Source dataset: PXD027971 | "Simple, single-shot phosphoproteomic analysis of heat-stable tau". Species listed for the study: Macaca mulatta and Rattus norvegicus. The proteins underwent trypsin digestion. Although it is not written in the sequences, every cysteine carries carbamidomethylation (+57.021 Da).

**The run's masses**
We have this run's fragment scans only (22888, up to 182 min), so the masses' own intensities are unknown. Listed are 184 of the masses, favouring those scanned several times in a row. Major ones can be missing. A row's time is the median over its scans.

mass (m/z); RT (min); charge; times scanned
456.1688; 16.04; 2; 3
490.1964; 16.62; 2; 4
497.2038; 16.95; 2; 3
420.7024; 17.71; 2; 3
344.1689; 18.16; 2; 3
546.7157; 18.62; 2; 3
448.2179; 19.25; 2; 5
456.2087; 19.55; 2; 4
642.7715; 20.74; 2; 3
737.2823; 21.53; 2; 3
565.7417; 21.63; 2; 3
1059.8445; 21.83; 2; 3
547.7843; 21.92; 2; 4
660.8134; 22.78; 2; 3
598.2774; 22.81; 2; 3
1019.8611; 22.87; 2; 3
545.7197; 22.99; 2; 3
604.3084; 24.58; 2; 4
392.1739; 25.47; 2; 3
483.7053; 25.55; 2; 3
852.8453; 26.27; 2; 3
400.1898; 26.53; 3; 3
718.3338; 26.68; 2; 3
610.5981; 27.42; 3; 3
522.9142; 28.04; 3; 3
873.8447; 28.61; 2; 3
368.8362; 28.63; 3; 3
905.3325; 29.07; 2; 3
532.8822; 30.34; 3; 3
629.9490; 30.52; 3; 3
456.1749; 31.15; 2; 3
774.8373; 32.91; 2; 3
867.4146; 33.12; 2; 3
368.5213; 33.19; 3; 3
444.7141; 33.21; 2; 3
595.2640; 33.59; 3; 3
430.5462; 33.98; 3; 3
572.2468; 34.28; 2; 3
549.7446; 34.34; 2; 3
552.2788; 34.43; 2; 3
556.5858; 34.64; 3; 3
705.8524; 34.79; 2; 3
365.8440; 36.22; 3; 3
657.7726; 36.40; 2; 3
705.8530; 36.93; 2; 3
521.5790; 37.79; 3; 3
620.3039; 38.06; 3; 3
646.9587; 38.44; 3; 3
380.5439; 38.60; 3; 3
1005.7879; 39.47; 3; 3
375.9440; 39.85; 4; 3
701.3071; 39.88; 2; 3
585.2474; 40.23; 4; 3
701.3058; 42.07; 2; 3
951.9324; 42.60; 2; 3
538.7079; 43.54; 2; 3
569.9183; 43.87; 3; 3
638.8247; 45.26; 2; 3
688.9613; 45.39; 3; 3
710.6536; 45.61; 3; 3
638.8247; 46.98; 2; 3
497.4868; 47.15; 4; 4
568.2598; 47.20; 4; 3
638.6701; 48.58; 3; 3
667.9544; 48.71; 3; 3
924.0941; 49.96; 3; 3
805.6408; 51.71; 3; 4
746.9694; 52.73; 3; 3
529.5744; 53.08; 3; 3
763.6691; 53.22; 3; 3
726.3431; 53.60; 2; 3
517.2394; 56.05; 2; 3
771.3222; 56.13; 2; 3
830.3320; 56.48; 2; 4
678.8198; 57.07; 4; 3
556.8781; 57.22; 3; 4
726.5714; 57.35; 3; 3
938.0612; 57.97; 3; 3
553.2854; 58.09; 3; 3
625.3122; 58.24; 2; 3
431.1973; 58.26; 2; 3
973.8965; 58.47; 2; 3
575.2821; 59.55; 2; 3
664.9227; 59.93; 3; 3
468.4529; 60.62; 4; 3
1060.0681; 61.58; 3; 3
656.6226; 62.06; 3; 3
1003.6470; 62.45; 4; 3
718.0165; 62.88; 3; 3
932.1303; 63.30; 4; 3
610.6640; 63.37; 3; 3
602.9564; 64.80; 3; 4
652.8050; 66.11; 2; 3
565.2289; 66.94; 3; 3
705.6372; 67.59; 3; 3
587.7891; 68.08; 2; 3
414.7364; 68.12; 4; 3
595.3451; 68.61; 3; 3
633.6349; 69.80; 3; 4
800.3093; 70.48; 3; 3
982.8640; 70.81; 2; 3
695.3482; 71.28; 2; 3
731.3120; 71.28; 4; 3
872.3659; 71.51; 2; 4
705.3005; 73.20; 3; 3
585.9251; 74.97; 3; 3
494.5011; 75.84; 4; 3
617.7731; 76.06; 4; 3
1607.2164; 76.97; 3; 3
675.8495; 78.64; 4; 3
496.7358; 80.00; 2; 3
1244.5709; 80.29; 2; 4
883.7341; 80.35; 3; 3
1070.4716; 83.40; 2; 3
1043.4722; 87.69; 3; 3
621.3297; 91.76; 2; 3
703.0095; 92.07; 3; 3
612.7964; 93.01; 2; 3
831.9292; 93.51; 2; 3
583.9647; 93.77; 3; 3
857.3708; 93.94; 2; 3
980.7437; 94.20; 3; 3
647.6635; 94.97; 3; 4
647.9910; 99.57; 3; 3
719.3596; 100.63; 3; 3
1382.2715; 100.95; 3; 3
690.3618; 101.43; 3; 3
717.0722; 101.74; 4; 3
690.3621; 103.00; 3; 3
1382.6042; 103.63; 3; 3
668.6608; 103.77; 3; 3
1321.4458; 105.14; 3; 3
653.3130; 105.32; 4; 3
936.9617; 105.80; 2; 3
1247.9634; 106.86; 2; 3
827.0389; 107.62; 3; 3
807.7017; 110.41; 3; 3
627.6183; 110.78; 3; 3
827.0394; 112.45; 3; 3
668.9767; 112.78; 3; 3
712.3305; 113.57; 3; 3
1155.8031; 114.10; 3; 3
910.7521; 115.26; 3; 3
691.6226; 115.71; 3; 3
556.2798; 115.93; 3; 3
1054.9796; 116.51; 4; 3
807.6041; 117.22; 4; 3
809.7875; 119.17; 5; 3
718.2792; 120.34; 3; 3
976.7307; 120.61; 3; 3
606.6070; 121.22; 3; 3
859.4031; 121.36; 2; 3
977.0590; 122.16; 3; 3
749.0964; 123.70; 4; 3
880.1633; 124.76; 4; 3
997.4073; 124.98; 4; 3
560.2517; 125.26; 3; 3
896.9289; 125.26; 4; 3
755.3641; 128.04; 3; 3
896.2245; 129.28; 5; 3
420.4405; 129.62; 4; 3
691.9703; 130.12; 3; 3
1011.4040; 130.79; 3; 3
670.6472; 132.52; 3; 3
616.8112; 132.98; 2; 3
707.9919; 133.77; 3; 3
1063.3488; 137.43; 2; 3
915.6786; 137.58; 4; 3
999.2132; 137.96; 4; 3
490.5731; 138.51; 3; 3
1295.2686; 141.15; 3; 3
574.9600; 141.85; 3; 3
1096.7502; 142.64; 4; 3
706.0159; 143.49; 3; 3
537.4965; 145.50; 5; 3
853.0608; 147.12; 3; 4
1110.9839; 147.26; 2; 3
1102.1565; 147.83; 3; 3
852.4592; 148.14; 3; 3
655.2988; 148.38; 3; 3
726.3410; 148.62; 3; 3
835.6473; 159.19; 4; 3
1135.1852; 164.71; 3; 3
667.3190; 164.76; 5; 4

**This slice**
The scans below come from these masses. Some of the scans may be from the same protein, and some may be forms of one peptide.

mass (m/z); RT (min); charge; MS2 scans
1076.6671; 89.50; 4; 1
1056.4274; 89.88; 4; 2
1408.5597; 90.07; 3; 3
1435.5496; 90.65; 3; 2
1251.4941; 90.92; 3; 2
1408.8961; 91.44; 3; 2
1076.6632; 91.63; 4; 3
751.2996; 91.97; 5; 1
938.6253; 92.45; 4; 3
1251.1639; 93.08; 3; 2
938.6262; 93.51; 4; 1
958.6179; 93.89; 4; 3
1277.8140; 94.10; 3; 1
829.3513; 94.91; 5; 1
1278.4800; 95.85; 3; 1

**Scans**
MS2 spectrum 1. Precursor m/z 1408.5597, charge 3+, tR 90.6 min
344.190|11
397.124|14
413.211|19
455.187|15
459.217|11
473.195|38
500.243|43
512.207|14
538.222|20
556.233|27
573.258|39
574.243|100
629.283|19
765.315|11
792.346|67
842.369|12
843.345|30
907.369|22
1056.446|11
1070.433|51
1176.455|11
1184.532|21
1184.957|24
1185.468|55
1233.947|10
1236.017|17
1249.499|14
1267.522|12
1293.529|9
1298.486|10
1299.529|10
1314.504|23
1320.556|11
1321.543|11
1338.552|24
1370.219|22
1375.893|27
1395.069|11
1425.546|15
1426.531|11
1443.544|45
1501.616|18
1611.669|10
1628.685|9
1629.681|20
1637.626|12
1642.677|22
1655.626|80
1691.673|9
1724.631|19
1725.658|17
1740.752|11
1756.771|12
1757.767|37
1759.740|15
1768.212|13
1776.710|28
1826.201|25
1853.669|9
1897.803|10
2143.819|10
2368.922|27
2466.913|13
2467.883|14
Annotation: 574.243 is b6 | 1655.626 is y13 | 792.346 is y6 | 1185.468 is y9 | 1070.433 is y8 | 1443.544 is y11 | 500.243 is y4 | 473.195 is b5 | 1757.767 is b16 | 843.345 is b9 | 1776.710 is y30-H3PO4^2 | 2368.922 is y20-H3PO4 | 1375.893 is parent-H3PO4^3 | 556.233 is b6-H2O | 1184.957 is y20-H3PO4^2 | 1338.552 is b13 | 1314.504 is y10 | 1370.219 is y35^3 | 907.369 is y7 | 1629.681 is b15 | 413.211 is y3 | 629.283 is y5 | 1724.631 is y14-H3PO4 | 1501.616 is b14 | 1236.017 is b23-H3PO4^2 | 1425.546 is y11-H2O | 455.187 is b5-H2O | 1249.499 is b12-H2O | 512.207 is NYAY internal | 2466.913 is y20 | 1267.522 is b12 | 1637.626 is y13-H2O | 1740.752 is b16-NH3 | 1320.556 is b13-H2O | 344.190 is GGKT internal | 1426.531 is y11-NH3 | 1321.543 is b13-NH3 | 1233.947 is y20^2 | 1611.669 is b15-H2O | 1853.669 is y15-H3PO4
Possible peptides: {"DN(deam)GGKTPGDFNYAYQKPESTTES(ph)PDEEDYDYESHEK": "fairly high"}
Source protein: Microtubule-associated protein 1B (Map1b, P15205, Rattus norvegicus)

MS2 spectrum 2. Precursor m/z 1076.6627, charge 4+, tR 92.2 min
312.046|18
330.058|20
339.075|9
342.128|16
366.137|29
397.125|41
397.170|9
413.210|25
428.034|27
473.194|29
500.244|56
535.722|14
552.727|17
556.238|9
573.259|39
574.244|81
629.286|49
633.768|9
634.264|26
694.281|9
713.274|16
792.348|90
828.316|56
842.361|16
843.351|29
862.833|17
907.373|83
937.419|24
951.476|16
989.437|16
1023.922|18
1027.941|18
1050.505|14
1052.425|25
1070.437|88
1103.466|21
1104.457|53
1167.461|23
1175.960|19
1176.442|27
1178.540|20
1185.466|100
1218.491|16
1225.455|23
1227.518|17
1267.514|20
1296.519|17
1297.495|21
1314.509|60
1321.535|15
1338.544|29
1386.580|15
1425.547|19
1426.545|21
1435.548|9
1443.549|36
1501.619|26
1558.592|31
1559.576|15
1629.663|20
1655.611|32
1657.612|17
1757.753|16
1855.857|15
Against scan 1, the neutral mass is about 79.96 Da heavier. The peaks in common include that scan's y5, y6, y7, y8, y9, y10, y11 and y13.
Annotation: 1185.466 is y9 | 792.348 is y6 | 1070.437 is y8 | 907.373 is y7 | 574.244 is b6 | 1314.509 is y10 | 828.316 is y13^2 | 500.244 is y4 | 1104.457 is b11 | 629.286 is y5 | 1443.549 is y11 | 1655.611 is y13 | 1558.592 is y12 | 473.194 is b5 | 843.351 is b9 | 1338.544 is b13 | 634.264 is b12^2 | 413.210 is y3 | 1052.425 is y8-H2O | 1167.461 is y9-H2O | 1297.495 is y10-NH3 | 1426.545 is y11-H2O M+1 | 1267.514 is b12 | 1425.547 is y11-H2O | 862.833 is y14-H2O^2 | 1657.612 is y26^2 | 552.727 is b11^2 | 713.274 is y11-H2O^2 | 342.128 is PDE internal | 1321.535 is b13-NH3 | 535.722 is y8^2 | 556.238 is b6-H2O | 694.281 is PGDFNY internal
Possible peptides: {"DN(deam)GGKTPGDFNYAY(ph)QKPES(ph)TTESPDEEDYDYESHEK": "medium", "DNGGKTPGDFN(deam)YAY(ph)QKPES(ph)TTESPDEEDYDYESHEK": "very low"}
Source protein: Microtubule-associated protein 1B (Map1b, P15205, Rattus norvegicus), if the peptide is right

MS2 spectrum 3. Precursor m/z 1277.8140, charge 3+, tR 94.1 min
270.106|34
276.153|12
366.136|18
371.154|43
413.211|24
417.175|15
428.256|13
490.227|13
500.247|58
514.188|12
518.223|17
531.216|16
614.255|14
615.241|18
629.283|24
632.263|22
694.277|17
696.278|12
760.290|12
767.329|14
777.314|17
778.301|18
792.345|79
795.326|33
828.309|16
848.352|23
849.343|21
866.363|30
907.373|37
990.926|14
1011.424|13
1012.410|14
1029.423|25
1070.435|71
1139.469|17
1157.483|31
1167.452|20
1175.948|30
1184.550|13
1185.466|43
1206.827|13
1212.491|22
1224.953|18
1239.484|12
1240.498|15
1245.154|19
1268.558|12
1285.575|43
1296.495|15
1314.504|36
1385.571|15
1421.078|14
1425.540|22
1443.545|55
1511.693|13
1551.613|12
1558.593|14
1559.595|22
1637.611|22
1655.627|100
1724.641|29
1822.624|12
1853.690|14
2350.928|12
Against scan 1, the neutral mass is about 392.24 Da lighter. The peaks in common include scan 1's y5, y6, y7, y8, y9, y10, y11 and y13.
Annotation: 1655.627 is y13 | 792.345 is y6 | 1070.435 is y8 | 500.247 is y4 | 1443.545 is y11 | 1285.575 is b11 | 371.154 is b4 | 1185.466 is y9 | 907.373 is y7 | 1314.504 is y10 | 270.106 is PGD internal | 795.326 is b7 | 1157.483 is b10 | 866.363 is b8 | 1724.641 is y14-H3PO4 | 1029.423 is b9 | 413.211 is y3 | 629.283 is y5 | 848.352 is b8-H2O | 632.263 is b6 | 1425.540 is y11-H2O | 1637.611 is y13-H2O | 849.343 is b8-NH3 | 1167.452 is y9-H2O | 1245.154 is parent-H3PO4^3 | 615.241 is b6-NH3 | 1224.953 is y20-H3PO4^2 | 778.301 is b7-NH3 | 694.277 is PGDFNY internal | 518.223 is b5 | 1139.469 is b10-H2O | 777.314 is b7-H2O | 828.309 is y13^2 | 531.216 is PGDFN internal | 417.175 is PGDF internal | 1296.495 is y10-H2O | 767.329 is a7 | 1012.410 is b9-NH3 | 1853.690 is y15-H3PO4 | 614.255 is b6-H2O | 1011.424 is b9-H2O | 490.227 is a5 | 1551.613 is y25-H3PO4^2 | 1822.624 is y14 | 276.153 is y2 | 1268.558 is b11-NH3
Possible peptides: {"TPGDFNYAYQKPES(ph)TTES(ph)PDEEDYDYESHEK": "medium", "TPGDFNYAYQKPEST(ph)TES(ph)PDEEDYDYESHEK": "very low", "TPGDFNYAYQKPESTT(ph)ES(ph)PDEEDYDYESHEK": "very low"}
The fragments leave the site open.
Source protein: Microtubule-associated protein 1B (Map1b, P15205, Rattus norvegicus)

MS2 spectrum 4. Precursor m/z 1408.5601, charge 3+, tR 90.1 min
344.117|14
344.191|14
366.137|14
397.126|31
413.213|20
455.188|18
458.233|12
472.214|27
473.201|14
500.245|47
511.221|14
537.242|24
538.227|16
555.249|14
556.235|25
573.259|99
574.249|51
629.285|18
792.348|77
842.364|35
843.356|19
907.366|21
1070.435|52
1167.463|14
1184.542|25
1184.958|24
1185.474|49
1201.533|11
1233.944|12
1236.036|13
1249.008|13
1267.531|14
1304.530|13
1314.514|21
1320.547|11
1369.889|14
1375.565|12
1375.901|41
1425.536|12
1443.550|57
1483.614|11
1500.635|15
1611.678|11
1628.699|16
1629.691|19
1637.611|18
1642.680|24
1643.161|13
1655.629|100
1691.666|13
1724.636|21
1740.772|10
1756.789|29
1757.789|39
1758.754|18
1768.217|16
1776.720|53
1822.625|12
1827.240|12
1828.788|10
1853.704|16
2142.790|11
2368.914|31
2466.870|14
Annotation: 1655.629 is y13 | 573.259 is b6 | 792.348 is y6 | 1443.550 is y11 | 1776.720 is y30-H3PO4^2 | 1070.435 is y8 | 1185.474 is y9 | 500.245 is y4 | 1375.901 is parent-H3PO4^3 M+1 | 1757.789 is b16 M+1 | 842.364 is b9 | 2368.914 is y20-H3PO4 | 1756.789 is b16 | 472.214 is b5 | 556.235 is b6-NH3 | 1184.958 is y20-H3PO4^2 | 1314.514 is y10 | 907.366 is y7 | 1724.636 is y14-H3PO4 | 413.213 is y3 | 1629.691 is b15 M+1 | 455.188 is b5-NH3 | 629.285 is y5 | 1637.611 is y13-H2O | 1853.704 is y15-H3PO4 | 1628.699 is b15 | 1500.635 is b14 | 1369.889 is y35^3 | 555.249 is b6-H2O | 2466.870 is y20 | 1167.463 is y9-H2O | 344.191 is GGKT internal | 344.117 is b4 | 1249.008 is y21-H3PO4^2 | 1233.944 is y20^2 | 1425.536 is y11-H2O | 1375.565 is parent-H3PO4^3 | 1822.625 is y14 | 1827.240 is y31-H3PO4^2 | 1320.547 is b13-NH3 | 1483.614 is b14-NH3 | 1611.678 is b15-NH3 | 2142.790 is y18-H3PO4
Possible peptides: {"DNGGKTPGDFNYAYQKPESTTES(ph)PDEEDYDYESHEK selected as M+1": "fairly high"}
Source protein: Microtubule-associated protein 1B (Map1b, P15205, Rattus norvegicus)

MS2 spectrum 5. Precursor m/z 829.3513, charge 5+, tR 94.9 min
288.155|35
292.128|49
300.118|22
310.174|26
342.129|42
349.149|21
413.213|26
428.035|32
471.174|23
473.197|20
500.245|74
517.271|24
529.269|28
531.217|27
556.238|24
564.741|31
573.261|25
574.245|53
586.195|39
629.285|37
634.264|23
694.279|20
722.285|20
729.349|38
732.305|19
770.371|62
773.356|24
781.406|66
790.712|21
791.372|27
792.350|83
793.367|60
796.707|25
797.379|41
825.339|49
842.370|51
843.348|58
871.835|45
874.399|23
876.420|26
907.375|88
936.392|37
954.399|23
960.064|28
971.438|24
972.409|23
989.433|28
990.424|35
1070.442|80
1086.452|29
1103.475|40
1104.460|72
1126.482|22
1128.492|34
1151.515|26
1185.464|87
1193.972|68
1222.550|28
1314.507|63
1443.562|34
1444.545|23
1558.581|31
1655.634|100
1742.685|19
Relative to scan 1, this peptide measures about 80.94 Da lighter. Shared peaks include that scan's y5, y6, y7, y8, y9, y10, y11 and y13.
Annotation: 1655.634 is y13 | 907.375 is y7 | 1185.464 is y9 | 792.350 is y6 | 1070.442 is y8 | 500.245 is y4 | 1193.972 is y20^2 | 1314.507 is y10 | 842.370 is b9 | 292.128 is YQ internal | 825.339 is b9-NH3 | 871.835 is y14^2 | 342.129 is PDE internal | 1103.475 is b11 | 586.195 is PDEED internal | 629.285 is y5 | 1443.562 is y11 | 1558.581 is y12 | 1086.452 is b11-NH3 | 989.433 is b10 | 531.217 is PGDFN internal | 413.213 is y3 | 573.261 is b6 | 556.238 is b6-NH3 | 972.409 is b10-NH3 | 471.174 is PDEE internal | 300.118 is SPD internal | 349.149 is NYA internal | 694.279 is PGDFNY internal | 722.285 is y11^2 | 1742.685 is y14
Possible peptides: {"DNGGKTPGDFNYAYQKPESTTESPDEEDYDYESHEK": "fairly high"}
Source protein: Microtubule-associated protein 1B (Map1b, P15205, Rattus norvegicus)

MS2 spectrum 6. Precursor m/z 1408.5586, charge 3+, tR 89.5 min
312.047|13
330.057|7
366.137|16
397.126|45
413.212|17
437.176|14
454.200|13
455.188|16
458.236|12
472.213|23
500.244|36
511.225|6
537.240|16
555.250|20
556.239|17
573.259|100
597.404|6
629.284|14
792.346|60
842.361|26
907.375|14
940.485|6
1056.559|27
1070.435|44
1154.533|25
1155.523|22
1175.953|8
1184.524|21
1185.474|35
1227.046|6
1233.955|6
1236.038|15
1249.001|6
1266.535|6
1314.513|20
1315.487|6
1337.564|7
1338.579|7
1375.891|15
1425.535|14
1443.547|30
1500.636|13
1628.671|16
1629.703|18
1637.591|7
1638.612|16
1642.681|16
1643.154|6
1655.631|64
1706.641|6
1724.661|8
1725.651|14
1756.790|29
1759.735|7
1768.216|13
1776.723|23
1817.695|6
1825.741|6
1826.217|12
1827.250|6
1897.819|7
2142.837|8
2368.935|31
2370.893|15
Annotation: 573.259 is b6 | 1655.631 is y13 | 792.346 is y6 | 1070.435 is y8 | 500.244 is y4 | 1185.474 is y9 | 2368.935 is y20-H3PO4 | 1443.547 is y11 | 1756.790 is b16 | 842.361 is b9 | 1776.723 is y30-H3PO4^2 | 472.213 is b5 | 1314.513 is y10 | 555.250 is b6-H2O | 413.212 is y3 | 556.239 is b6-NH3 | 455.188 is b5-NH3 | 1638.612 is y13-NH3 | 1628.671 is b15 | 629.284 is y5 | 1425.535 is y11-H2O | 1725.651 is y14-H3PO4 M+1 | 907.375 is y7 | 1500.636 is b14 | 454.200 is y7^2 | 2142.837 is y18-H3PO4 | 1724.661 is y14-H3PO4 | 1338.579 is b13 M+1 | 1337.564 is b13 | 1825.741 is y30^2 | 1266.535 is b12 | 1233.955 is y20^2 | 1249.001 is y21-H3PO4^2 | 1827.250 is y31-H3PO4^2
Possible peptides: {"DNGGKTPGDFNYAYQKPESTTES(ph)PDEEDYDYESHEK selected as M+1": "fairly high"}
Source protein: Microtubule-associated protein 1B (Map1b, P15205, Rattus norvegicus)

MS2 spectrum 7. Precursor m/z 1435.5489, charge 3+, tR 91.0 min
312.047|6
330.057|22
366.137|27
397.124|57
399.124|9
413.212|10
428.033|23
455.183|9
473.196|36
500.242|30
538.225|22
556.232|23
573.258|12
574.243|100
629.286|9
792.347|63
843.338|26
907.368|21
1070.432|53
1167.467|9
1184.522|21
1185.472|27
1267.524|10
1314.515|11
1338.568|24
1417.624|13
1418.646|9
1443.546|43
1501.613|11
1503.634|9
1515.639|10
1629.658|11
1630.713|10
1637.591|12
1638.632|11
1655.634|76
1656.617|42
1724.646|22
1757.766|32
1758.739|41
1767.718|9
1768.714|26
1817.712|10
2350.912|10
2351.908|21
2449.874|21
Annotation: 574.243 is b6 | 1655.634 is y13 | 792.347 is y6 | 1070.432 is y8 | 1443.546 is y11 | 473.196 is b5 | 500.242 is y4 | 1185.472 is y9 | 843.338 is b9 | 556.232 is b6-H2O | 1724.646 is y14-H2O | 907.368 is y7 | 1637.591 is y13-H2O | 1314.515 is y10 | 413.212 is y3 | 629.286 is y5 | 455.183 is b5-H2O | 1167.467 is y9-H2O
Possible peptides: {"DN(deam)GGKTPGDFNY(ph)AY(ph)QKPESTTESPDEEDYDYESHEK selected as M+1": "medium", "DNGGKTPGDFNY(ph)AYQKPESTTES(ph)PDEEDYDYESHEK selected as M+2": "very low"}
Source protein: Microtubule-associated protein 1B (Map1b, P15205, Rattus norvegicus), if the peptide is right

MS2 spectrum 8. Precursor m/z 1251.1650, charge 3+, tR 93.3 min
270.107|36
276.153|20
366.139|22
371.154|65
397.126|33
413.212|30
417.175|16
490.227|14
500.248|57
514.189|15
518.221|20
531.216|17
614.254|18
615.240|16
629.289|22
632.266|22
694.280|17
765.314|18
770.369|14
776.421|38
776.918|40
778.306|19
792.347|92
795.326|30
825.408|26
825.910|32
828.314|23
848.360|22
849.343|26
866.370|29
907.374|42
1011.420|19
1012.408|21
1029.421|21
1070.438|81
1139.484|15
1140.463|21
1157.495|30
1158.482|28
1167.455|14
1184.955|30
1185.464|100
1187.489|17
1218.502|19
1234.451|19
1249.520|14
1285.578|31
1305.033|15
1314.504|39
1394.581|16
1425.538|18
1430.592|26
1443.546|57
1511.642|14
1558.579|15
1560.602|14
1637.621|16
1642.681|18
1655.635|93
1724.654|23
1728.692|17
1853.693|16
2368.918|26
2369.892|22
Against scan 5, the neutral mass is about 391.25 Da lighter. Shared peaks include scan 5's y6, y7, y8, y9, y10, y11, y12 and y13.
Annotation: 1185.464 is y9 | 1655.635 is y13 | 792.347 is y6 | 1070.438 is y8 | 371.154 is b4 | 1443.546 is y11 | 500.248 is y4 | 907.374 is y7 | 1314.504 is y10 | 270.107 is PGD internal | 1285.578 is b11 | 413.212 is y3 | 1184.955 is y20-H3PO4^2 | 795.326 is b7 | 1157.495 is b10 | 866.370 is b8 | 849.343 is b8-NH3 | 2368.918 is y20-H3PO4 | 1724.654 is y14-H3PO4 | 828.314 is y13^2 | 629.289 is y5 | 632.266 is b6 | 848.360 is b8-H2O | 1029.421 is b9 | 1012.408 is b9-NH3 | 1140.463 is b10-NH3 | 276.153 is y2 | 518.221 is b5 | 1218.502 is parent-H3PO4^3 | 778.306 is b7-NH3 | 1011.420 is b9-H2O | 614.254 is b6-H2O | 1425.538 is y11-H2O | 531.216 is PGDFN internal | 694.280 is PGDFNY internal | 1853.693 is y15-H3PO4 | 1394.581 is y23-H3PO4^2 | 615.240 is b6-NH3 | 1637.621 is y13-H2O | 417.175 is PGDF internal | 1558.579 is y12 | 1139.484 is b10-H2O | 490.227 is a5 | 1560.602 is y25^2 | 1167.455 is y9-H2O
Possible peptides: {"TPGDFNYAYQKPESTTES(ph)PDEEDYDYESHEK": "fairly high"}
Source protein: Microtubule-associated protein 1B (Map1b, P15205, Rattus norvegicus)

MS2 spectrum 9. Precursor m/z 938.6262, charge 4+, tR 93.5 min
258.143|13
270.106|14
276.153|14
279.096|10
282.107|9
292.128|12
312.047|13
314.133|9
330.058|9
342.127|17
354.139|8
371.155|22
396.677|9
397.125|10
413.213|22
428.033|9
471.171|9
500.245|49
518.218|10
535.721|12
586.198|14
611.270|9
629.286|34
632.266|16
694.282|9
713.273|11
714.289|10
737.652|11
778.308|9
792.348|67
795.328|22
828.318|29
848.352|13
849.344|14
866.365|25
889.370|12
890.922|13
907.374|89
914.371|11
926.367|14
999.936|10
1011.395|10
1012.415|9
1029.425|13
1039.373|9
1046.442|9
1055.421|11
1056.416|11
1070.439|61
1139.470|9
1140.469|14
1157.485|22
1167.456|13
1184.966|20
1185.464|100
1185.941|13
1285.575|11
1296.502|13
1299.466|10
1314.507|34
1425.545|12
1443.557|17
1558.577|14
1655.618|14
Annotation: 1185.464 is y9 | 907.374 is y7 | 792.348 is y6 | 1070.439 is y8 | 500.245 is y4 | 629.286 is y5 | 1314.507 is y10 | 828.318 is y13^2 | 866.365 is b8 | 371.155 is b4 | 1157.485 is b10 | 413.213 is y3 | 795.328 is b7 | 1184.966 is y20-H3PO4^2 | 342.127 is PDE internal | 1443.557 is y11 | 632.266 is b6 | 270.106 is PGD internal | 1140.469 is b10-NH3 | 586.198 is PDEED internal | 1558.577 is y12 | 1655.618 is y13 | 276.153 is y2 | 849.344 is b8-NH3 | 848.352 is b8-H2O | 1296.502 is y10-H2O | 1029.425 is b9 | 258.143 is y2-H2O | 1167.456 is y9-H2O | 292.128 is YQ internal | 1425.545 is y11-H2O | 535.721 is y8^2 | 889.370 is y7-H2O | 1285.575 is b11 | 713.273 is y11-H2O^2 | 518.218 is b5 | 279.096 is DY internal | 999.936 is b18-H3PO4^2 | 611.270 is y5-H2O | 396.677 is y6^2 | 471.171 is PDEE internal | 778.308 is b7-NH3 | 1139.470 is b10-H2O | 694.282 is PGDFNY internal | 314.133 is PES internal | 354.139 is ESH internal
Possible peptides: {"TPGDFNYAYQKPESTTES(ph)PDEEDYDYESHEK": "low", "TPGDFNYAYQKPES(ph)TTESPDEEDYDYESHEK": "very low", "TPGDFNYAYQKPEST(ph)TESPDEEDYDYESHEK": "very low", "TPGDFNYAYQKPESTT(ph)ESPDEEDYDYESHEK": "very low"}
The fragments leave the site open.
Source protein: Microtubule-associated protein 1B (Map1b, P15205, Rattus norvegicus)

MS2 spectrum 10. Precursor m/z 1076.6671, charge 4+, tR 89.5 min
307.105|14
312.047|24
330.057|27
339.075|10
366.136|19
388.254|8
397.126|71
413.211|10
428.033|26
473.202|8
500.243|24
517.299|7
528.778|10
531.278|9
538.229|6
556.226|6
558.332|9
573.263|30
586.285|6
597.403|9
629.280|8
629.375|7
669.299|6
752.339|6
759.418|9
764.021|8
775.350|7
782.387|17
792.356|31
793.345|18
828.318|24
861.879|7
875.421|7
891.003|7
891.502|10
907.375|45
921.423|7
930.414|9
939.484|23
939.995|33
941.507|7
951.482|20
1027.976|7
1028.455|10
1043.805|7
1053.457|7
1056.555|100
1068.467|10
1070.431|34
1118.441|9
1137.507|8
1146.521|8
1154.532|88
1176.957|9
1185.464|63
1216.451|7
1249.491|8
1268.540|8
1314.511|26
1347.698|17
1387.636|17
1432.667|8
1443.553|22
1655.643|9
Annotation: 1185.464 is y9 | 907.375 is y7 | 1070.431 is y8 | 792.356 is y6 | 573.263 is b6 | 1314.511 is y10 | 828.318 is y13^2 | 500.243 is y4 | 1443.553 is y11 | 413.211 is y3 | 1655.643 is y13 | 629.280 is y5 | 1249.491 is b12-NH3 | 556.226 is b6-NH3 | 669.299 is b13^2
Possible peptides: {"DNGGKTPGDFNYAYQKPES(ph)TTES(ph)PDEEDYDYESHEK selected as M+1": "very low", "DNGGKTPGDFNYAYQKPEST(ph)TES(ph)PDEEDYDYESHEK selected as M+1": "very low", "DNGGKTPGDFNY(ph)AYQKPESTTES(ph)PDEEDYDYESHEK selected as M+1": "very low", "DNGGKTPGDFNYAYQKPESTT(ph)ES(ph)PDEEDYDYESHEK selected as M+1": "very low"}
The fragments leave the site open.
Source protein: Microtubule-associated protein 1B (Map1b, P15205, Rattus norvegicus), if the peptide is right

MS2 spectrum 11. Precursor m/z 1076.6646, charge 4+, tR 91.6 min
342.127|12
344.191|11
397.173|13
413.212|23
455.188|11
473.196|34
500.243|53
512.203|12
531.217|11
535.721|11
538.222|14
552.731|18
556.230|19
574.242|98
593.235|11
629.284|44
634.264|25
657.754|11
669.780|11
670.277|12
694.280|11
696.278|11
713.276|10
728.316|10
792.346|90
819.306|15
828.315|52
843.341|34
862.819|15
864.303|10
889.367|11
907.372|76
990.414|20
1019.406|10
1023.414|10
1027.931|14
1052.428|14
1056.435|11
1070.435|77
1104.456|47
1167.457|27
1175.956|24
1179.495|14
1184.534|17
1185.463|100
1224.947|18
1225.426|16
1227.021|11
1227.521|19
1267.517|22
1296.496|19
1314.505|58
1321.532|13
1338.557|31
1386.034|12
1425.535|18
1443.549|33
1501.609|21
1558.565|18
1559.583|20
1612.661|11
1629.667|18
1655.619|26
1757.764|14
Compared with scan 1, this peptide measures about 79.97 Da heavier. Shared peaks include scan 1's y5, y6, y7, y8, y9, y10, y11 and y13.
Annotation: 1185.463 is y9 | 792.346 is y6 | 1070.435 is y8 | 907.372 is y7 | 1314.505 is y10 | 500.243 is y4 | 828.315 is y13^2 | 629.284 is y5 | 473.196 is b5 | 1443.549 is y11 | 1167.457 is y9-H2O | 1655.619 is y13 | 413.212 is y3 | 556.230 is b6-H3PO4 | 1296.496 is y10-H2O | 1558.565 is y12 | 1425.535 is y11-H2O | 862.819 is y14-H2O^2 | 819.306 is y13-H2O^2 | 1052.428 is y8-H2O | 342.127 is PDE internal | 593.235 is y9^2 | 694.280 is PGDFNY internal | 531.217 is PGDFN internal | 889.367 is y7-H2O | 535.721 is y8^2 | 657.754 is y10^2 | 455.188 is b5-H2O | 713.276 is y11-H2O^2 | 1023.414 is b18-H3PO4^2
Possible peptides: {"DN(deam)GGKT(ph)PGDFNYAY(ph)QKPESTTESPDEEDYDYESHEK": "medium", "DNGGKTPGDFNYAYQKPES(ph)TTES(ph)PDEEDYDYESHEK selected as M+1": "very low"}
Source protein: Microtubule-associated protein 1B (Map1b, P15205, Rattus norvegicus), if the peptide is right

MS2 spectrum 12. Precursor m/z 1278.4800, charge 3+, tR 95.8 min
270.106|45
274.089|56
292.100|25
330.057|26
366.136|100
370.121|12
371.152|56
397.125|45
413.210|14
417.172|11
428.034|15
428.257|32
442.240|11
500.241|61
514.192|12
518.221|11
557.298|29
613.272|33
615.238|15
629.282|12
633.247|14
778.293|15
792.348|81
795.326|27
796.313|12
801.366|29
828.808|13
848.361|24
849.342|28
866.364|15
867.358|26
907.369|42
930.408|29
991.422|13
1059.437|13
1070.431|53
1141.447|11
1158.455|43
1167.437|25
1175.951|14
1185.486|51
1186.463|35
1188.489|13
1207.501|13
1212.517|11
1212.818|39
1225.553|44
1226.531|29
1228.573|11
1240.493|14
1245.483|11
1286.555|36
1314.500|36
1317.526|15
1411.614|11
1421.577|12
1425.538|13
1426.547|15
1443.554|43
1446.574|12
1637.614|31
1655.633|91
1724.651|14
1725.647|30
Annotation: 1655.633 is y13 | 792.348 is y6 | 500.241 is y4 | 371.152 is b4 | 1070.431 is y8 | 270.106 is PGD internal | 1443.554 is y11 | 907.369 is y7 | 1314.500 is y10 | 1637.614 is y13-H2O | 1725.647 is y14-H3PO4 M+1 | 849.342 is b8-NH3 | 795.326 is b7 | 1167.437 is y9-H2O | 848.361 is b8-H2O | 866.364 is b8 | 615.238 is b6-NH3 | 778.293 is b7-NH3 | 1426.547 is y11-H2O M+1 | 1724.651 is y14-H3PO4 | 413.210 is y3 | 1425.538 is y11-H2O | 629.282 is y5 | 518.221 is b5 | 417.172 is PGDF internal
Possible peptides: {"TPGDFNYAYQKPES(ph)TTES(ph)PDEEDYDYESHEK selected as M+2": "low", "TPGDFNYAYQKPEST(ph)TES(ph)PDEEDYDYESHEK selected as M+2": "very low", "TPGDFNYAYQKPESTT(ph)ES(ph)PDEEDYDYESHEK selected as M+2": "very low", "TPGDFNYAY(ph)QKPESTTES(ph)PDEEDYDYESHEK selected as M+2": "very low"}
The fragments leave the site open.
Source protein: Microtubule-associated protein 1B (Map1b, P15205, Rattus norvegicus)

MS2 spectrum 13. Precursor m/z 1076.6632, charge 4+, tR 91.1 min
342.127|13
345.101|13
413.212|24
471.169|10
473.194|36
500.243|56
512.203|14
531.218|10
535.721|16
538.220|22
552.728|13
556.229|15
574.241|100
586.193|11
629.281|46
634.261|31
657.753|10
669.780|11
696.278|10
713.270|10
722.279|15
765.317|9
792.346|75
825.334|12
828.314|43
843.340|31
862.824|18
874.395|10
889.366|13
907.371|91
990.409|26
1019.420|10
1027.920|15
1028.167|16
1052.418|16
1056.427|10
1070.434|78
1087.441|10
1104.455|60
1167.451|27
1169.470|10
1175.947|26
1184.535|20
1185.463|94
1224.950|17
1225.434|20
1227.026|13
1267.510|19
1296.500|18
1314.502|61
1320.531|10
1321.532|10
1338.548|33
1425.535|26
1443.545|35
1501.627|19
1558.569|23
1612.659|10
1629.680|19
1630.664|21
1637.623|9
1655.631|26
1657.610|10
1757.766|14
Compared with scan 1, this peptide measures about 79.97 Da heavier. Shared peaks include that scan's y5, y6, y7, y8, y9, y10, y11 and y13.
Annotation: 574.241 is b6 | 1185.463 is y9 | 907.371 is y7 | 1070.434 is y8 | 792.346 is y6 | 1314.502 is y10 | 1104.455 is b11 | 500.243 is y4 | 629.281 is y5 | 828.314 is y13^2 | 473.194 is b5 | 1443.545 is y11 | 843.340 is b9 | 1167.451 is y9-H2O | 990.409 is b10 | 1655.631 is y13 | 1425.535 is y11-H2O | 413.212 is y3 | 1558.569 is y12 | 1296.500 is y10-H2O | 862.824 is y14-H2O^2 | 1052.418 is y8-H2O | 535.721 is y8^2 | 722.279 is y11^2 | 556.229 is b6-H2O | 342.127 is PDE internal | 345.101 is b4 | 889.366 is y7-H2O | 552.728 is b11^2 | 825.334 is b9-H2O | 586.193 is PDEED internal | 713.270 is y11-H2O^2 | 1657.610 is y26^2 | 657.753 is y10^2 | 471.169 is PDEE internal | 531.218 is PGDFN internal | 1637.623 is y13-H2O
Possible peptides: {"DN(deam)GGKTPGDFNY(ph)AY(ph)QKPESTTESPDEEDYDYESHEK": "fairly high"}
Source protein: Microtubule-associated protein 1B (Map1b, P15205, Rattus norvegicus)

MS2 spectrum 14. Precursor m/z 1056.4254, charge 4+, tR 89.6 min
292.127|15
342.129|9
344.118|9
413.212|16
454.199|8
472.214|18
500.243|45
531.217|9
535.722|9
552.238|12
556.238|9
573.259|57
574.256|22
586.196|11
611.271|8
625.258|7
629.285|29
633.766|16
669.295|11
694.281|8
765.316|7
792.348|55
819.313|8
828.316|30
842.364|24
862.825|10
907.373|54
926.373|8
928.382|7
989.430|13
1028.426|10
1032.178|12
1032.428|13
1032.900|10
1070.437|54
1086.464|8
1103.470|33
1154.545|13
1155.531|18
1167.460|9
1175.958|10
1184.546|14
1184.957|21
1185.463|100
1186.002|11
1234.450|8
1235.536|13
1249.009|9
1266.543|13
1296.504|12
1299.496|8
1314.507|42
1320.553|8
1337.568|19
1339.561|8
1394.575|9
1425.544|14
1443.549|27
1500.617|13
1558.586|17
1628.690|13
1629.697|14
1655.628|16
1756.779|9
Against scan 1, this peptide measures about 0.98 Da lighter. The peaks in common include that scan's y5, y6, y7, y8, y9, y10, y11 and y13. Shifted by that mass: scan 1's b5 to 472.214, b6 to 573.259, b9 to 842.364, b12 to 1266.543, b13 to 1337.568.
Annotation: 1185.463 is y9 | 573.259 is b6 | 792.348 is y6 | 907.373 is y7 | 1070.437 is y8 | 500.243 is y4 | 1314.507 is y10 | 1103.470 is b11 | 828.316 is y13^2 | 629.285 is y5 | 1443.549 is y11 | 842.364 is b9 | 1184.957 is y20-H3PO4^2 | 1337.568 is b13 | 472.214 is b5 | 1558.586 is y12 | 633.766 is b12^2 | 1655.628 is y13 | 413.212 is y3 | 292.127 is YQ internal | 1629.697 is b15 M+1 | 1425.544 is y11-H2O | 989.430 is b10 | 1235.536 is b23-H3PO4^2 | 1266.543 is b12 | 1628.690 is b15 | 1296.504 is y10-H2O | 552.238 is b11^2 | 669.295 is b13^2 | 586.196 is PDEED internal | 862.825 is y14-H3PO4^2 | 1167.460 is y9-H2O | 1394.575 is y23-H3PO4^2 | 535.722 is y8^2 | 342.129 is PDE internal | 556.238 is b6-NH3 | 344.118 is b4 | 531.217 is PGDFN internal | 1756.779 is b16 | 1249.009 is y21-H3PO4^2 | 694.281 is PGDFNY internal | 1320.553 is b13-NH3 | 819.313 is y13-H2O^2 | 611.271 is y5-H2O | 625.258 is b12-NH3^2
Possible peptides: {"DNGGKTPGDFNYAYQKPESTTES(ph)PDEEDYDYESHEK": "fairly high"}
Source protein: Microtubule-associated protein 1B (Map1b, P15205, Rattus norvegicus)

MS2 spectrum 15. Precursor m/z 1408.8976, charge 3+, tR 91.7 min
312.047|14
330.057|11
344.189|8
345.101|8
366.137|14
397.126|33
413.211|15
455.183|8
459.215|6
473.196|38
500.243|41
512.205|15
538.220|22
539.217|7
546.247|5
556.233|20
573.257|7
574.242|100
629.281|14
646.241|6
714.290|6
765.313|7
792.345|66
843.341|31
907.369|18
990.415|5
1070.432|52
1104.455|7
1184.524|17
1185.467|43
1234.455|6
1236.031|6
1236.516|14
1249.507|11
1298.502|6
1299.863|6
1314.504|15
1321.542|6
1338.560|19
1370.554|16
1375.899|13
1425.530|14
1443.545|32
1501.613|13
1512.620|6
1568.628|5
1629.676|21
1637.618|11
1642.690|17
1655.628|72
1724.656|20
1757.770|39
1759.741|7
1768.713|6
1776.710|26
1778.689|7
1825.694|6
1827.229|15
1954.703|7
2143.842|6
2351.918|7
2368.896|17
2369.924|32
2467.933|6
Annotation: 574.242 is b6 | 1655.628 is y13 | 792.345 is y6 | 1070.432 is y8 | 1185.467 is y9 | 500.243 is y4 | 473.196 is b5 | 2369.924 is y20-NH3 | 1443.545 is y11 | 843.341 is b9 | 1724.656 is y14-H2O | 556.233 is b6-H2O | 1338.560 is b13 | 907.369 is y7 | 2368.896 is y20-H2O | 1314.504 is y10 | 413.211 is y3 | 1425.530 is y11-H2O | 629.281 is y5 | 1375.899 is parent-H3PO4^3 | 1249.507 is b12-H2O | 1637.618 is y13-H2O | 345.101 is b4 | 344.189 is GGKT internal | 455.183 is b5-H2O | 1954.703 is y16-H2O | 1104.455 is b11 | 1825.694 is y30^2 | 1321.542 is b13-NH3 | 1568.628 is b28-H2O^2 | 546.247 is a6 | 990.415 is b10
Possible peptides: {"DN(deam)GGKTPGDFNYAY(ph)QKPESTTESPDEEDYDYESHEK selected as M+1": "fairly high"}
Source protein: Microtubule-associated protein 1B (Map1b, P15205, Rattus norvegicus)

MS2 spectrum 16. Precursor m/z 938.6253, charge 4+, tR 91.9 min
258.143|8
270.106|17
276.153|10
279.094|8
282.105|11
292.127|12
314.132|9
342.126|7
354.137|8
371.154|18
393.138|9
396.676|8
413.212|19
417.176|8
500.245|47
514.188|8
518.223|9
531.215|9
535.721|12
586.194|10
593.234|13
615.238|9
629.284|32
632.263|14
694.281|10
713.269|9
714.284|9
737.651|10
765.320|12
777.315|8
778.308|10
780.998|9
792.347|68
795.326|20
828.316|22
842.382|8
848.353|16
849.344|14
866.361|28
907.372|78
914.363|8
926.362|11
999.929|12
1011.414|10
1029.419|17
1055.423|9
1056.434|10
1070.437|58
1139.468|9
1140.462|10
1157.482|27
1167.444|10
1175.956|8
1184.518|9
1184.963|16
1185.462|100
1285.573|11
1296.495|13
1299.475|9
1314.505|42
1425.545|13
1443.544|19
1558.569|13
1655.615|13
The same neutral mass as scan 8, in a different charge state. The peaks in common include scan 8's y7, y8, y9, y10, y11, y12, y13 and y13^2.
Annotation: 1185.462 is y9 | 907.372 is y7 | 792.347 is y6 | 1070.437 is y8 | 500.245 is y4 | 1314.505 is y10 | 629.284 is y5 | 866.361 is b8 | 1157.482 is b10 | 828.316 is y13^2 | 795.326 is b7 | 413.212 is y3 | 1443.544 is y11 | 371.154 is b4 | 1029.419 is b9 | 270.106 is PGD internal | 1184.963 is y20-H3PO4^2 | 848.353 is b8-H2O | 849.344 is b8-NH3 | 632.263 is b6 | 593.234 is y9^2 | 1296.495 is y10-H2O | 1425.545 is y11-H2O | 1558.569 is y12 | 1655.615 is y13 | 535.721 is y8^2 | 999.929 is b18-H3PO4^2 | 292.127 is YQ internal | 1285.573 is b11 | 276.153 is y2 | 1167.444 is y9-H2O | 1011.414 is b9-H2O | 1140.462 is b10-NH3 | 586.194 is PDEED internal | 694.281 is PGDFNY internal | 1139.468 is b10-H2O | 615.238 is b6-NH3 | 713.269 is y11-H2O^2 | 518.223 is b5 | 531.215 is PGDFN internal | 314.132 is PES internal | 258.143 is y2-H2O | 354.137 is ESH internal | 396.676 is y6^2 | 417.176 is PGDF internal | 777.315 is b7-H2O | 279.094 is DY internal | 342.126 is PDE internal
Possible peptides: {"TPGDFNYAYQKPESTTES(ph)PDEEDYDYESHEK": "low", "TPGDFNYAYQKPES(ph)TTESPDEEDYDYESHEK": "very low", "TPGDFNYAYQKPEST(ph)TESPDEEDYDYESHEK": "very low", "TPGDFNYAYQKPESTT(ph)ESPDEEDYDYESHEK": "very low"}
The fragments leave the site open.
Source protein: Microtubule-associated protein 1B (Map1b, P15205, Rattus norvegicus)

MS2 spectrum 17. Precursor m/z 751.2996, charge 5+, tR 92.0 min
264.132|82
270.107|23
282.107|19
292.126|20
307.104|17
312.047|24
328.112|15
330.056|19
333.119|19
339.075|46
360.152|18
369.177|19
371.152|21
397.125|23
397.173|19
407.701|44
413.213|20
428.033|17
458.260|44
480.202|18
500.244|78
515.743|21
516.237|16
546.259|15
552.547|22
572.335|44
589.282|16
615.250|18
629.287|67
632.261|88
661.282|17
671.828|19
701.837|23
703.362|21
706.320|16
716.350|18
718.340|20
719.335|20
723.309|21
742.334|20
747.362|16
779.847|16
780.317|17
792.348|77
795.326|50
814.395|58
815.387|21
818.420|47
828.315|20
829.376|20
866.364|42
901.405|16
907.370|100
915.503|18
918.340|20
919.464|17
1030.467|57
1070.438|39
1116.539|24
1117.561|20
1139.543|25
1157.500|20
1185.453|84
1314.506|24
Annotation: 907.370 is y7 | 632.261 is b6 | 1185.453 is y9 | 500.244 is y4 | 792.348 is y6 | 629.287 is y5 | 795.326 is b7 | 866.364 is b8 | 1070.438 is y8 | 1314.506 is y10 | 270.107 is PGD internal | 552.547 is y13^3 | 371.152 is b4 | 828.315 is y13^2 | 413.213 is y3
Possible peptides: {"TPGDFNYAYQKPESTTES(ph)PDEEDYDYESHEK selected as M+1": "low", "TPGDFNYAYQKPES(ph)TTESPDEEDYDYESHEK selected as M+1": "very low", "TPGDFNYAYQKPESTT(ph)ESPDEEDYDYESHEK selected as M+1": "very low", "TPGDFNYAYQKPEST(ph)TESPDEEDYDYESHEK selected as M+1": "very low"}
The fragments leave the site open.
Source protein: Microtubule-associated protein 1B (Map1b, P15205, Rattus norvegicus)

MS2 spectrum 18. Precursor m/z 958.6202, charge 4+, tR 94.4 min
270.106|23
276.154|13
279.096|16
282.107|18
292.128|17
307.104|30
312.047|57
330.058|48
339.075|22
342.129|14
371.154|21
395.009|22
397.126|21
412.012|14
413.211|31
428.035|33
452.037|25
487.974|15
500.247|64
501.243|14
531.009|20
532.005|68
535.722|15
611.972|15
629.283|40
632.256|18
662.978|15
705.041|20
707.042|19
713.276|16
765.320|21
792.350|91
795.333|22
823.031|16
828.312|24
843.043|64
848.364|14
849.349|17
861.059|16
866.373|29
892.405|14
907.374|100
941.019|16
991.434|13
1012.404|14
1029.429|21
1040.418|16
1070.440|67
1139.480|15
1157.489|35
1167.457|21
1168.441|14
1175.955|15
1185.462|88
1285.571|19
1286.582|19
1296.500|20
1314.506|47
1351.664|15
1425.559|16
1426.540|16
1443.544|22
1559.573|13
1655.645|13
Annotation: 907.374 is y7 | 792.350 is y6 | 1185.462 is y9 | 1070.440 is y8 | 500.247 is y4 | 1314.506 is y10 | 629.283 is y5 | 1157.489 is b10 | 413.211 is y3 | 866.373 is b8 | 828.312 is y13^2 | 270.106 is PGD internal | 1443.544 is y11 | 795.333 is b7 | 1167.457 is y9-H2O | 371.154 is b4 | 1029.429 is b9 | 1296.500 is y10-H2O | 1286.582 is b11 M+1 | 1285.571 is b11 | 632.256 is b6 | 849.349 is b8-NH3 | 292.128 is YQ internal | 713.276 is y11-H2O^2 | 1425.559 is y11-H2O | 279.096 is DY internal | 1426.540 is y11-NH3 | 1139.480 is b10-H2O | 535.722 is y8^2 | 848.364 is b8-H2O | 1012.404 is b9-NH3 | 342.129 is PDE internal | 1168.441 is y9-NH3 | 1655.645 is y13 | 276.154 is y2
Possible peptides: {"TPGDFNYAYQKPES(ph)TTES(ph)PDEEDYDYESHEK": "low", "TPGDFNYAYQKPEST(ph)TES(ph)PDEEDYDYESHEK": "very low", "TPGDFNYAYQKPESTT(ph)ES(ph)PDEEDYDYESHEK": "very low", "TPGDFNYAYQKPES(ph)TT(ph)ESPDEEDYDYESHEK": "very low"}
The fragments leave the site open.
Source protein: Microtubule-associated protein 1B (Map1b, P15205, Rattus norvegicus)

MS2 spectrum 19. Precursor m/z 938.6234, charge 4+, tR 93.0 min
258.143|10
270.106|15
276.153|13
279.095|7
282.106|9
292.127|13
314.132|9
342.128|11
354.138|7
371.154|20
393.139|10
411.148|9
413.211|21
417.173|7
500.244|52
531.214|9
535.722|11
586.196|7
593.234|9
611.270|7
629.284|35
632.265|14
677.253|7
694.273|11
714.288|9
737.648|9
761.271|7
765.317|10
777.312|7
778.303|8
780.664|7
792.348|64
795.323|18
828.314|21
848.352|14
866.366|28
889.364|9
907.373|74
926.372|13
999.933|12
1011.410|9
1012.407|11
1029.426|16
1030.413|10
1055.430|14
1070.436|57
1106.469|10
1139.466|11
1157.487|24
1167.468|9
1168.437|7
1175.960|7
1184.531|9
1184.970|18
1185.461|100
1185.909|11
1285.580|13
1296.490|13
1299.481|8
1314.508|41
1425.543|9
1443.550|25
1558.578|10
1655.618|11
Annotation: 1185.461 is y9 | 907.373 is y7 | 792.348 is y6 | 1070.436 is y8 | 500.244 is y4 | 1314.508 is y10 | 629.284 is y5 | 866.366 is b8 | 1443.550 is y11 | 1157.487 is b10 | 413.211 is y3 | 828.314 is y13^2 | 371.154 is b4 | 1184.970 is y20-H3PO4^2 | 795.323 is b7 | 1029.426 is b9 | 270.106 is PGD internal | 848.352 is b8-H2O | 632.265 is b6 | 292.127 is YQ internal | 1296.490 is y10-H2O | 1285.580 is b11 | 276.153 is y2 | 999.933 is b18-H3PO4^2 | 1655.618 is y13 | 1012.407 is b9-NH3 | 535.722 is y8^2 | 342.128 is PDE internal | 1139.466 is b10-H2O | 258.143 is y2-H2O | 1558.578 is y12 | 889.364 is y7-H2O | 314.132 is PES internal | 1425.543 is y11-H2O | 593.234 is y9^2 | 1011.410 is b9-H2O | 531.214 is PGDFN internal | 778.303 is b7-NH3 | 1168.437 is y9-NH3 | 586.196 is PDEED internal | 279.095 is DY internal | 417.173 is PGDF internal | 611.270 is y5-H2O | 354.138 is ESH internal | 777.312 is b7-H2O
Possible peptides: {"TPGDFNYAYQKPESTTES(ph)PDEEDYDYESHEK": "low", "TPGDFNYAYQKPES(ph)TTESPDEEDYDYESHEK": "very low", "TPGDFNYAYQKPEST(ph)TESPDEEDYDYESHEK": "very low", "TPGDFNYAYQKPESTT(ph)ESPDEEDYDYESHEK": "very low"}
The fragments leave the site open.
Source protein: Microtubule-associated protein 1B (Map1b, P15205, Rattus norvegicus)

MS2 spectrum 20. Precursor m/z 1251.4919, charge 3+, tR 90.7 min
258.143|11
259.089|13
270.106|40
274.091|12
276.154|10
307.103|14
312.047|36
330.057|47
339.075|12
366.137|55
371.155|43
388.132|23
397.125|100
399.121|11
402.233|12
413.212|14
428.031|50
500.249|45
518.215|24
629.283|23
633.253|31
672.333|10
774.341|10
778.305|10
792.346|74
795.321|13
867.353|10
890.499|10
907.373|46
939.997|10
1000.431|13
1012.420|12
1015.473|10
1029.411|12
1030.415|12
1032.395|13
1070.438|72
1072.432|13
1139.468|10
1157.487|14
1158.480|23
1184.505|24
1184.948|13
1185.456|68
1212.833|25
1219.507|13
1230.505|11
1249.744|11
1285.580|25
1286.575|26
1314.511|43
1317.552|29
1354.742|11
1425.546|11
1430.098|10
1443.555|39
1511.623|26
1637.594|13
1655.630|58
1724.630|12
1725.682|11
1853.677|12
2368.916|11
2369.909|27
Annotation: 792.346 is y6 | 1070.438 is y8 | 1185.456 is y9 | 1655.630 is y13 | 907.373 is y7 | 500.249 is y4 | 1314.511 is y10 | 371.155 is b4 | 270.106 is PGD internal | 1443.555 is y11 | 2369.909 is y20-H3PO4 M+1 | 1511.623 is y25-H3PO4^2 | 1286.575 is b11 M+1 | 1285.580 is b11 | 518.215 is b5 | 629.283 is y5 | 413.212 is y3 | 1157.487 is b10 | 1184.948 is y20-H3PO4^2 | 259.089 is EE internal | 795.321 is b7 | 1637.594 is y13-H2O | 1219.507 is b21^2 | 1724.630 is y14-H3PO4 | 1012.420 is b9-NH3 | 1853.677 is y15-H3PO4 | 1425.546 is y11-H2O | 2368.916 is y20-H3PO4 | 258.143 is y2-H2O | 778.305 is b7-NH3 | 774.341 is y6-H2O | 1430.098 is y24-H3PO4^2 | 276.154 is y2 | 1139.468 is b10-H2O
Possible peptides: {"TPGDFNYAYQKPESTTES(ph)PDEEDYDYESHEK selected as M+1": "medium", "TPGDFN(deam)YAYQKPES(ph)TTESPDEEDYDYESHEK": "very low"}
Source protein: Microtubule-associated protein 1B (Map1b, P15205, Rattus norvegicus)

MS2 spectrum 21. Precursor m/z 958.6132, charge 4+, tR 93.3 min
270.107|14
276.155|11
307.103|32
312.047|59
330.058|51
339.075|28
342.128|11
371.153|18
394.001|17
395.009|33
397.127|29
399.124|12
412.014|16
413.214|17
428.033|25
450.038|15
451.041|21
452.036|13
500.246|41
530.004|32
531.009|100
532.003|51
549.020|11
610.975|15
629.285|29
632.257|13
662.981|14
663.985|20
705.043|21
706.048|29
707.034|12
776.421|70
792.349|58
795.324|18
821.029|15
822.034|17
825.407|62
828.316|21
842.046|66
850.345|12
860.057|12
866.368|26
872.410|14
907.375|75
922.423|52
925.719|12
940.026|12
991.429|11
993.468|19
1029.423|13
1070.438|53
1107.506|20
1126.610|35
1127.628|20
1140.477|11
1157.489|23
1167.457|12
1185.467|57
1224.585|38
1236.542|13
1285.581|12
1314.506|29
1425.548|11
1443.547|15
Annotation: 907.375 is y7 | 792.349 is y6 | 1185.467 is y9 | 1070.438 is y8 | 500.246 is y4 | 629.285 is y5 | 1314.506 is y10 | 866.368 is b8 | 1157.489 is b10 | 828.316 is y13^2 | 371.153 is b4 | 795.324 is b7 | 413.214 is y3 | 1443.547 is y11 | 270.107 is PGD internal | 1029.423 is b9 | 632.257 is b6 | 1285.581 is b11 | 1167.457 is y9-H2O | 1425.548 is y11-H2O | 276.155 is y2 | 342.128 is PDE internal
Possible peptides: {"TPGDFNYAYQKPES(ph)TTES(ph)PDEEDYDYESHEK": "low", "TPGDFNYAYQKPESTT(ph)ES(ph)PDEEDYDYESHEK": "very low", "TPGDFNYAYQKPEST(ph)TES(ph)PDEEDYDYESHEK": "very low", "TPGDFNYAYQKPES(ph)TT(ph)ESPDEEDYDYESHEK": "very low"}
The fragments leave the site open.
Source protein: Microtubule-associated protein 1B (Map1b, P15205, Rattus norvegicus)

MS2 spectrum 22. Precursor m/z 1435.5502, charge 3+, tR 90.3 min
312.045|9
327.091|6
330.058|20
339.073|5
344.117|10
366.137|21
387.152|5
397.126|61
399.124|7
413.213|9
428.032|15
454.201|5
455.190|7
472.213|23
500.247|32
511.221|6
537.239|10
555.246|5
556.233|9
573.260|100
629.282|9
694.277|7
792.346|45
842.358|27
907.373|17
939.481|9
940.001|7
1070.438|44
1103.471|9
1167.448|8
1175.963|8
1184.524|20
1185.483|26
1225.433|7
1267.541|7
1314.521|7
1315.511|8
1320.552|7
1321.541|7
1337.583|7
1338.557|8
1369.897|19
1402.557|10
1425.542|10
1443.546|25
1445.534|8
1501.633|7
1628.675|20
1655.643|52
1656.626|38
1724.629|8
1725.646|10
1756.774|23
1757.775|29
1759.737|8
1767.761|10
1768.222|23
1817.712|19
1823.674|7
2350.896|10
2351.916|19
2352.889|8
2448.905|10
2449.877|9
Annotation: 573.260 is b6 | 1655.643 is y13 | 792.346 is y6 | 1070.438 is y8 | 500.247 is y4 | 1757.775 is b16 M+1 | 842.358 is b9 | 1185.483 is y9 | 1443.546 is y11 | 472.213 is b5 | 1756.774 is b16 | 1628.675 is b15 | 907.373 is y7 | 1725.646 is y14-H3PO4 M+1 | 1425.542 is y11-H2O | 2448.905 is y20-H3PO4 | 344.117 is b4 | 1103.471 is b11 | 556.233 is b6-NH3 | 629.282 is y5 | 413.213 is y3 | 1167.448 is y9-H2O | 1315.511 is b23-H2O^2 | 1724.629 is y14-H3PO4 | 1314.521 is y10 | 455.190 is b5-NH3 | 694.277 is PGDFNY internal | 1337.583 is b13 | 1225.433 is y19^2 | 1320.552 is b13-NH3 | 327.091 is b4-NH3 | 555.246 is b6-H2O | 454.201 is y7^2
Possible peptides: {"DNGGKTPGDFNYAYQKPES(ph)TTES(ph)PDEEDYDYESHEK selected as M+2": "low", "DNGGKTPGDFNYAYQKPEST(ph)TES(ph)PDEEDYDYESHEK selected as M+2": "very low", "DNGGKTPGDFNYAYQKPESTT(ph)ES(ph)PDEEDYDYESHEK selected as M+2": "very low"}
The fragments leave the site open.
Source protein: Microtubule-associated protein 1B (Map1b, P15205, Rattus norvegicus)

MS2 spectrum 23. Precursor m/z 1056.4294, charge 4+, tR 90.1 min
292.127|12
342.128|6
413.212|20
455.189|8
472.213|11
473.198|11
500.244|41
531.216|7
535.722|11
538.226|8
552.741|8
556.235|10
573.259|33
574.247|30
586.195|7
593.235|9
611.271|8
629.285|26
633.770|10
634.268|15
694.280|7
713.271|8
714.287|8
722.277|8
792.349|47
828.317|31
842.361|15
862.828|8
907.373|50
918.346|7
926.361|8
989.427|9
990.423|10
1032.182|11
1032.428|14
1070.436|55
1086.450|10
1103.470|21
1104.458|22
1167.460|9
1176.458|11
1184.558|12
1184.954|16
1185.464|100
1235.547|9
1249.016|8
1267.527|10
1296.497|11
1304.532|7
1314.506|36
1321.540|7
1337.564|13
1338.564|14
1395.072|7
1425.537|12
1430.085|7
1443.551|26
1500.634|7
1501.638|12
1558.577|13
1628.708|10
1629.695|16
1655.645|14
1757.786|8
Same precursor as scan 14. The peaks in common include scan 14's y7, y8, y8^2, y9, y10, y11, y12 and y13^2.
Annotation: 1185.464 is y9 | 1070.436 is y8 | 907.373 is y7 | 792.349 is y6 | 500.244 is y4 | 1314.506 is y10 | 573.259 is b6 | 828.317 is y13^2 | 1443.551 is y11 | 629.285 is y5 | 1103.470 is b11 | 413.212 is y3 | 1184.954 is y20-H3PO4^2 | 842.361 is b9 | 634.268 is b12^2 M+1 | 1338.564 is b13 M+1 | 1558.577 is y12 | 1337.564 is b13 | 292.127 is YQ internal | 1425.537 is y11-H2O | 1501.638 is b14 M+1 | 472.213 is b5 | 535.722 is y8^2 | 1296.497 is y10-H2O | 633.770 is b12^2 | 1086.450 is b11-NH3 | 990.423 is b10 M+1 | 556.235 is b6-NH3 | 989.427 is b10 | 1235.547 is b23-H3PO4^2 | 1167.460 is y9-H2O | 593.235 is y9^2 | 862.828 is y14-H3PO4^2 | 713.271 is y11-H2O^2 | 1249.016 is y21-H3PO4^2 | 455.189 is b5-NH3 | 611.271 is y5-H2O | 722.277 is y11^2 | 586.195 is PDEED internal | 694.280 is PGDFNY internal | 531.216 is PGDFN internal | 1500.634 is b14 | 1430.085 is y24-H3PO4^2 | 342.128 is PDE internal
Possible peptides: {"DNGGKTPGDFNYAYQKPESTTES(ph)PDEEDYDYESHEK": "fairly high"}
Source protein: Microtubule-associated protein 1B (Map1b, P15205, Rattus norvegicus)

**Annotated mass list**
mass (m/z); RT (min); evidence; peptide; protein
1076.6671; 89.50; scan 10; DNGGKTPGDFNYAYQKPES(ph)TTES(ph)PDEEDYDYESHEK selected as M+1 (only a guess); Map1b, if the peptide is right
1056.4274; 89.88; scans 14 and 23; DNGGKTPGDFNYAYQKPESTTES(ph)PDEEDYDYESHEK; Map1b
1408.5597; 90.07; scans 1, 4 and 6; DNGGKTPGDFNYAYQKPESTTES(ph)PDEEDYDYESHEK selected as M+1; Map1b
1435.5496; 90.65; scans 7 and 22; DN(deam)GGKTPGDFNY(ph)AY(ph)QKPESTTESPDEEDYDYESHEK selected as M+1 (uncertain); Map1b, if the peptide is right
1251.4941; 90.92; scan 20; TPGDFNYAYQKPESTTES(ph)PDEEDYDYESHEK selected as M+1 (modification uncertain); Map1b
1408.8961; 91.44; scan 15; DN(deam)GGKTPGDFNYAY(ph)QKPESTTESPDEEDYDYESHEK selected as M+1; Map1b
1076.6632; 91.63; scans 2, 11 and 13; DN(deam)GGKTPGDFNY(ph)AY(ph)QKPESTTESPDEEDYDYESHEK; Map1b
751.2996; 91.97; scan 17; TPGDFNYAYQKPESTTES(ph)PDEEDYDYESHEK selected as M+1 (site uncertain); Map1b
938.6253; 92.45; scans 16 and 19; TPGDFNYAYQKPESTTES(ph)PDEEDYDYESHEK (site uncertain); Map1b
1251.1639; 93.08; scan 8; TPGDFNYAYQKPESTTES(ph)PDEEDYDYESHEK; Map1b
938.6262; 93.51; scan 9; TPGDFNYAYQKPESTTES(ph)PDEEDYDYESHEK (site uncertain); Map1b
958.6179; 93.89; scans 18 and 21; TPGDFNYAYQKPES(ph)TTES(ph)PDEEDYDYESHEK (site uncertain); Map1b
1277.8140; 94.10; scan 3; TPGDFNYAYQKPES(ph)TTES(ph)PDEEDYDYESHEK (site uncertain); Map1b
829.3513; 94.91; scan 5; DNGGKTPGDFNYAYQKPESTTESPDEEDYDYESHEK; Map1b
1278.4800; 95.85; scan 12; TPGDFNYAYQKPES(ph)TTES(ph)PDEEDYDYESHEK selected as M+2 (site uncertain); Map1b

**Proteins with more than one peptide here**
- Scans 1, 3, 4, 5, 6, 8, 9, 12, 13, 14, 15, 16, 17, 18, 19, 20, 21, 22 and 23: 2 peptides of Microtubule-associated protein 1B (Map1b, P15205, Rattus norvegicus). These scans cover residues 1852-1887 of its 2461 residues. Scans 2, 7, 10 and 11 may belong here too.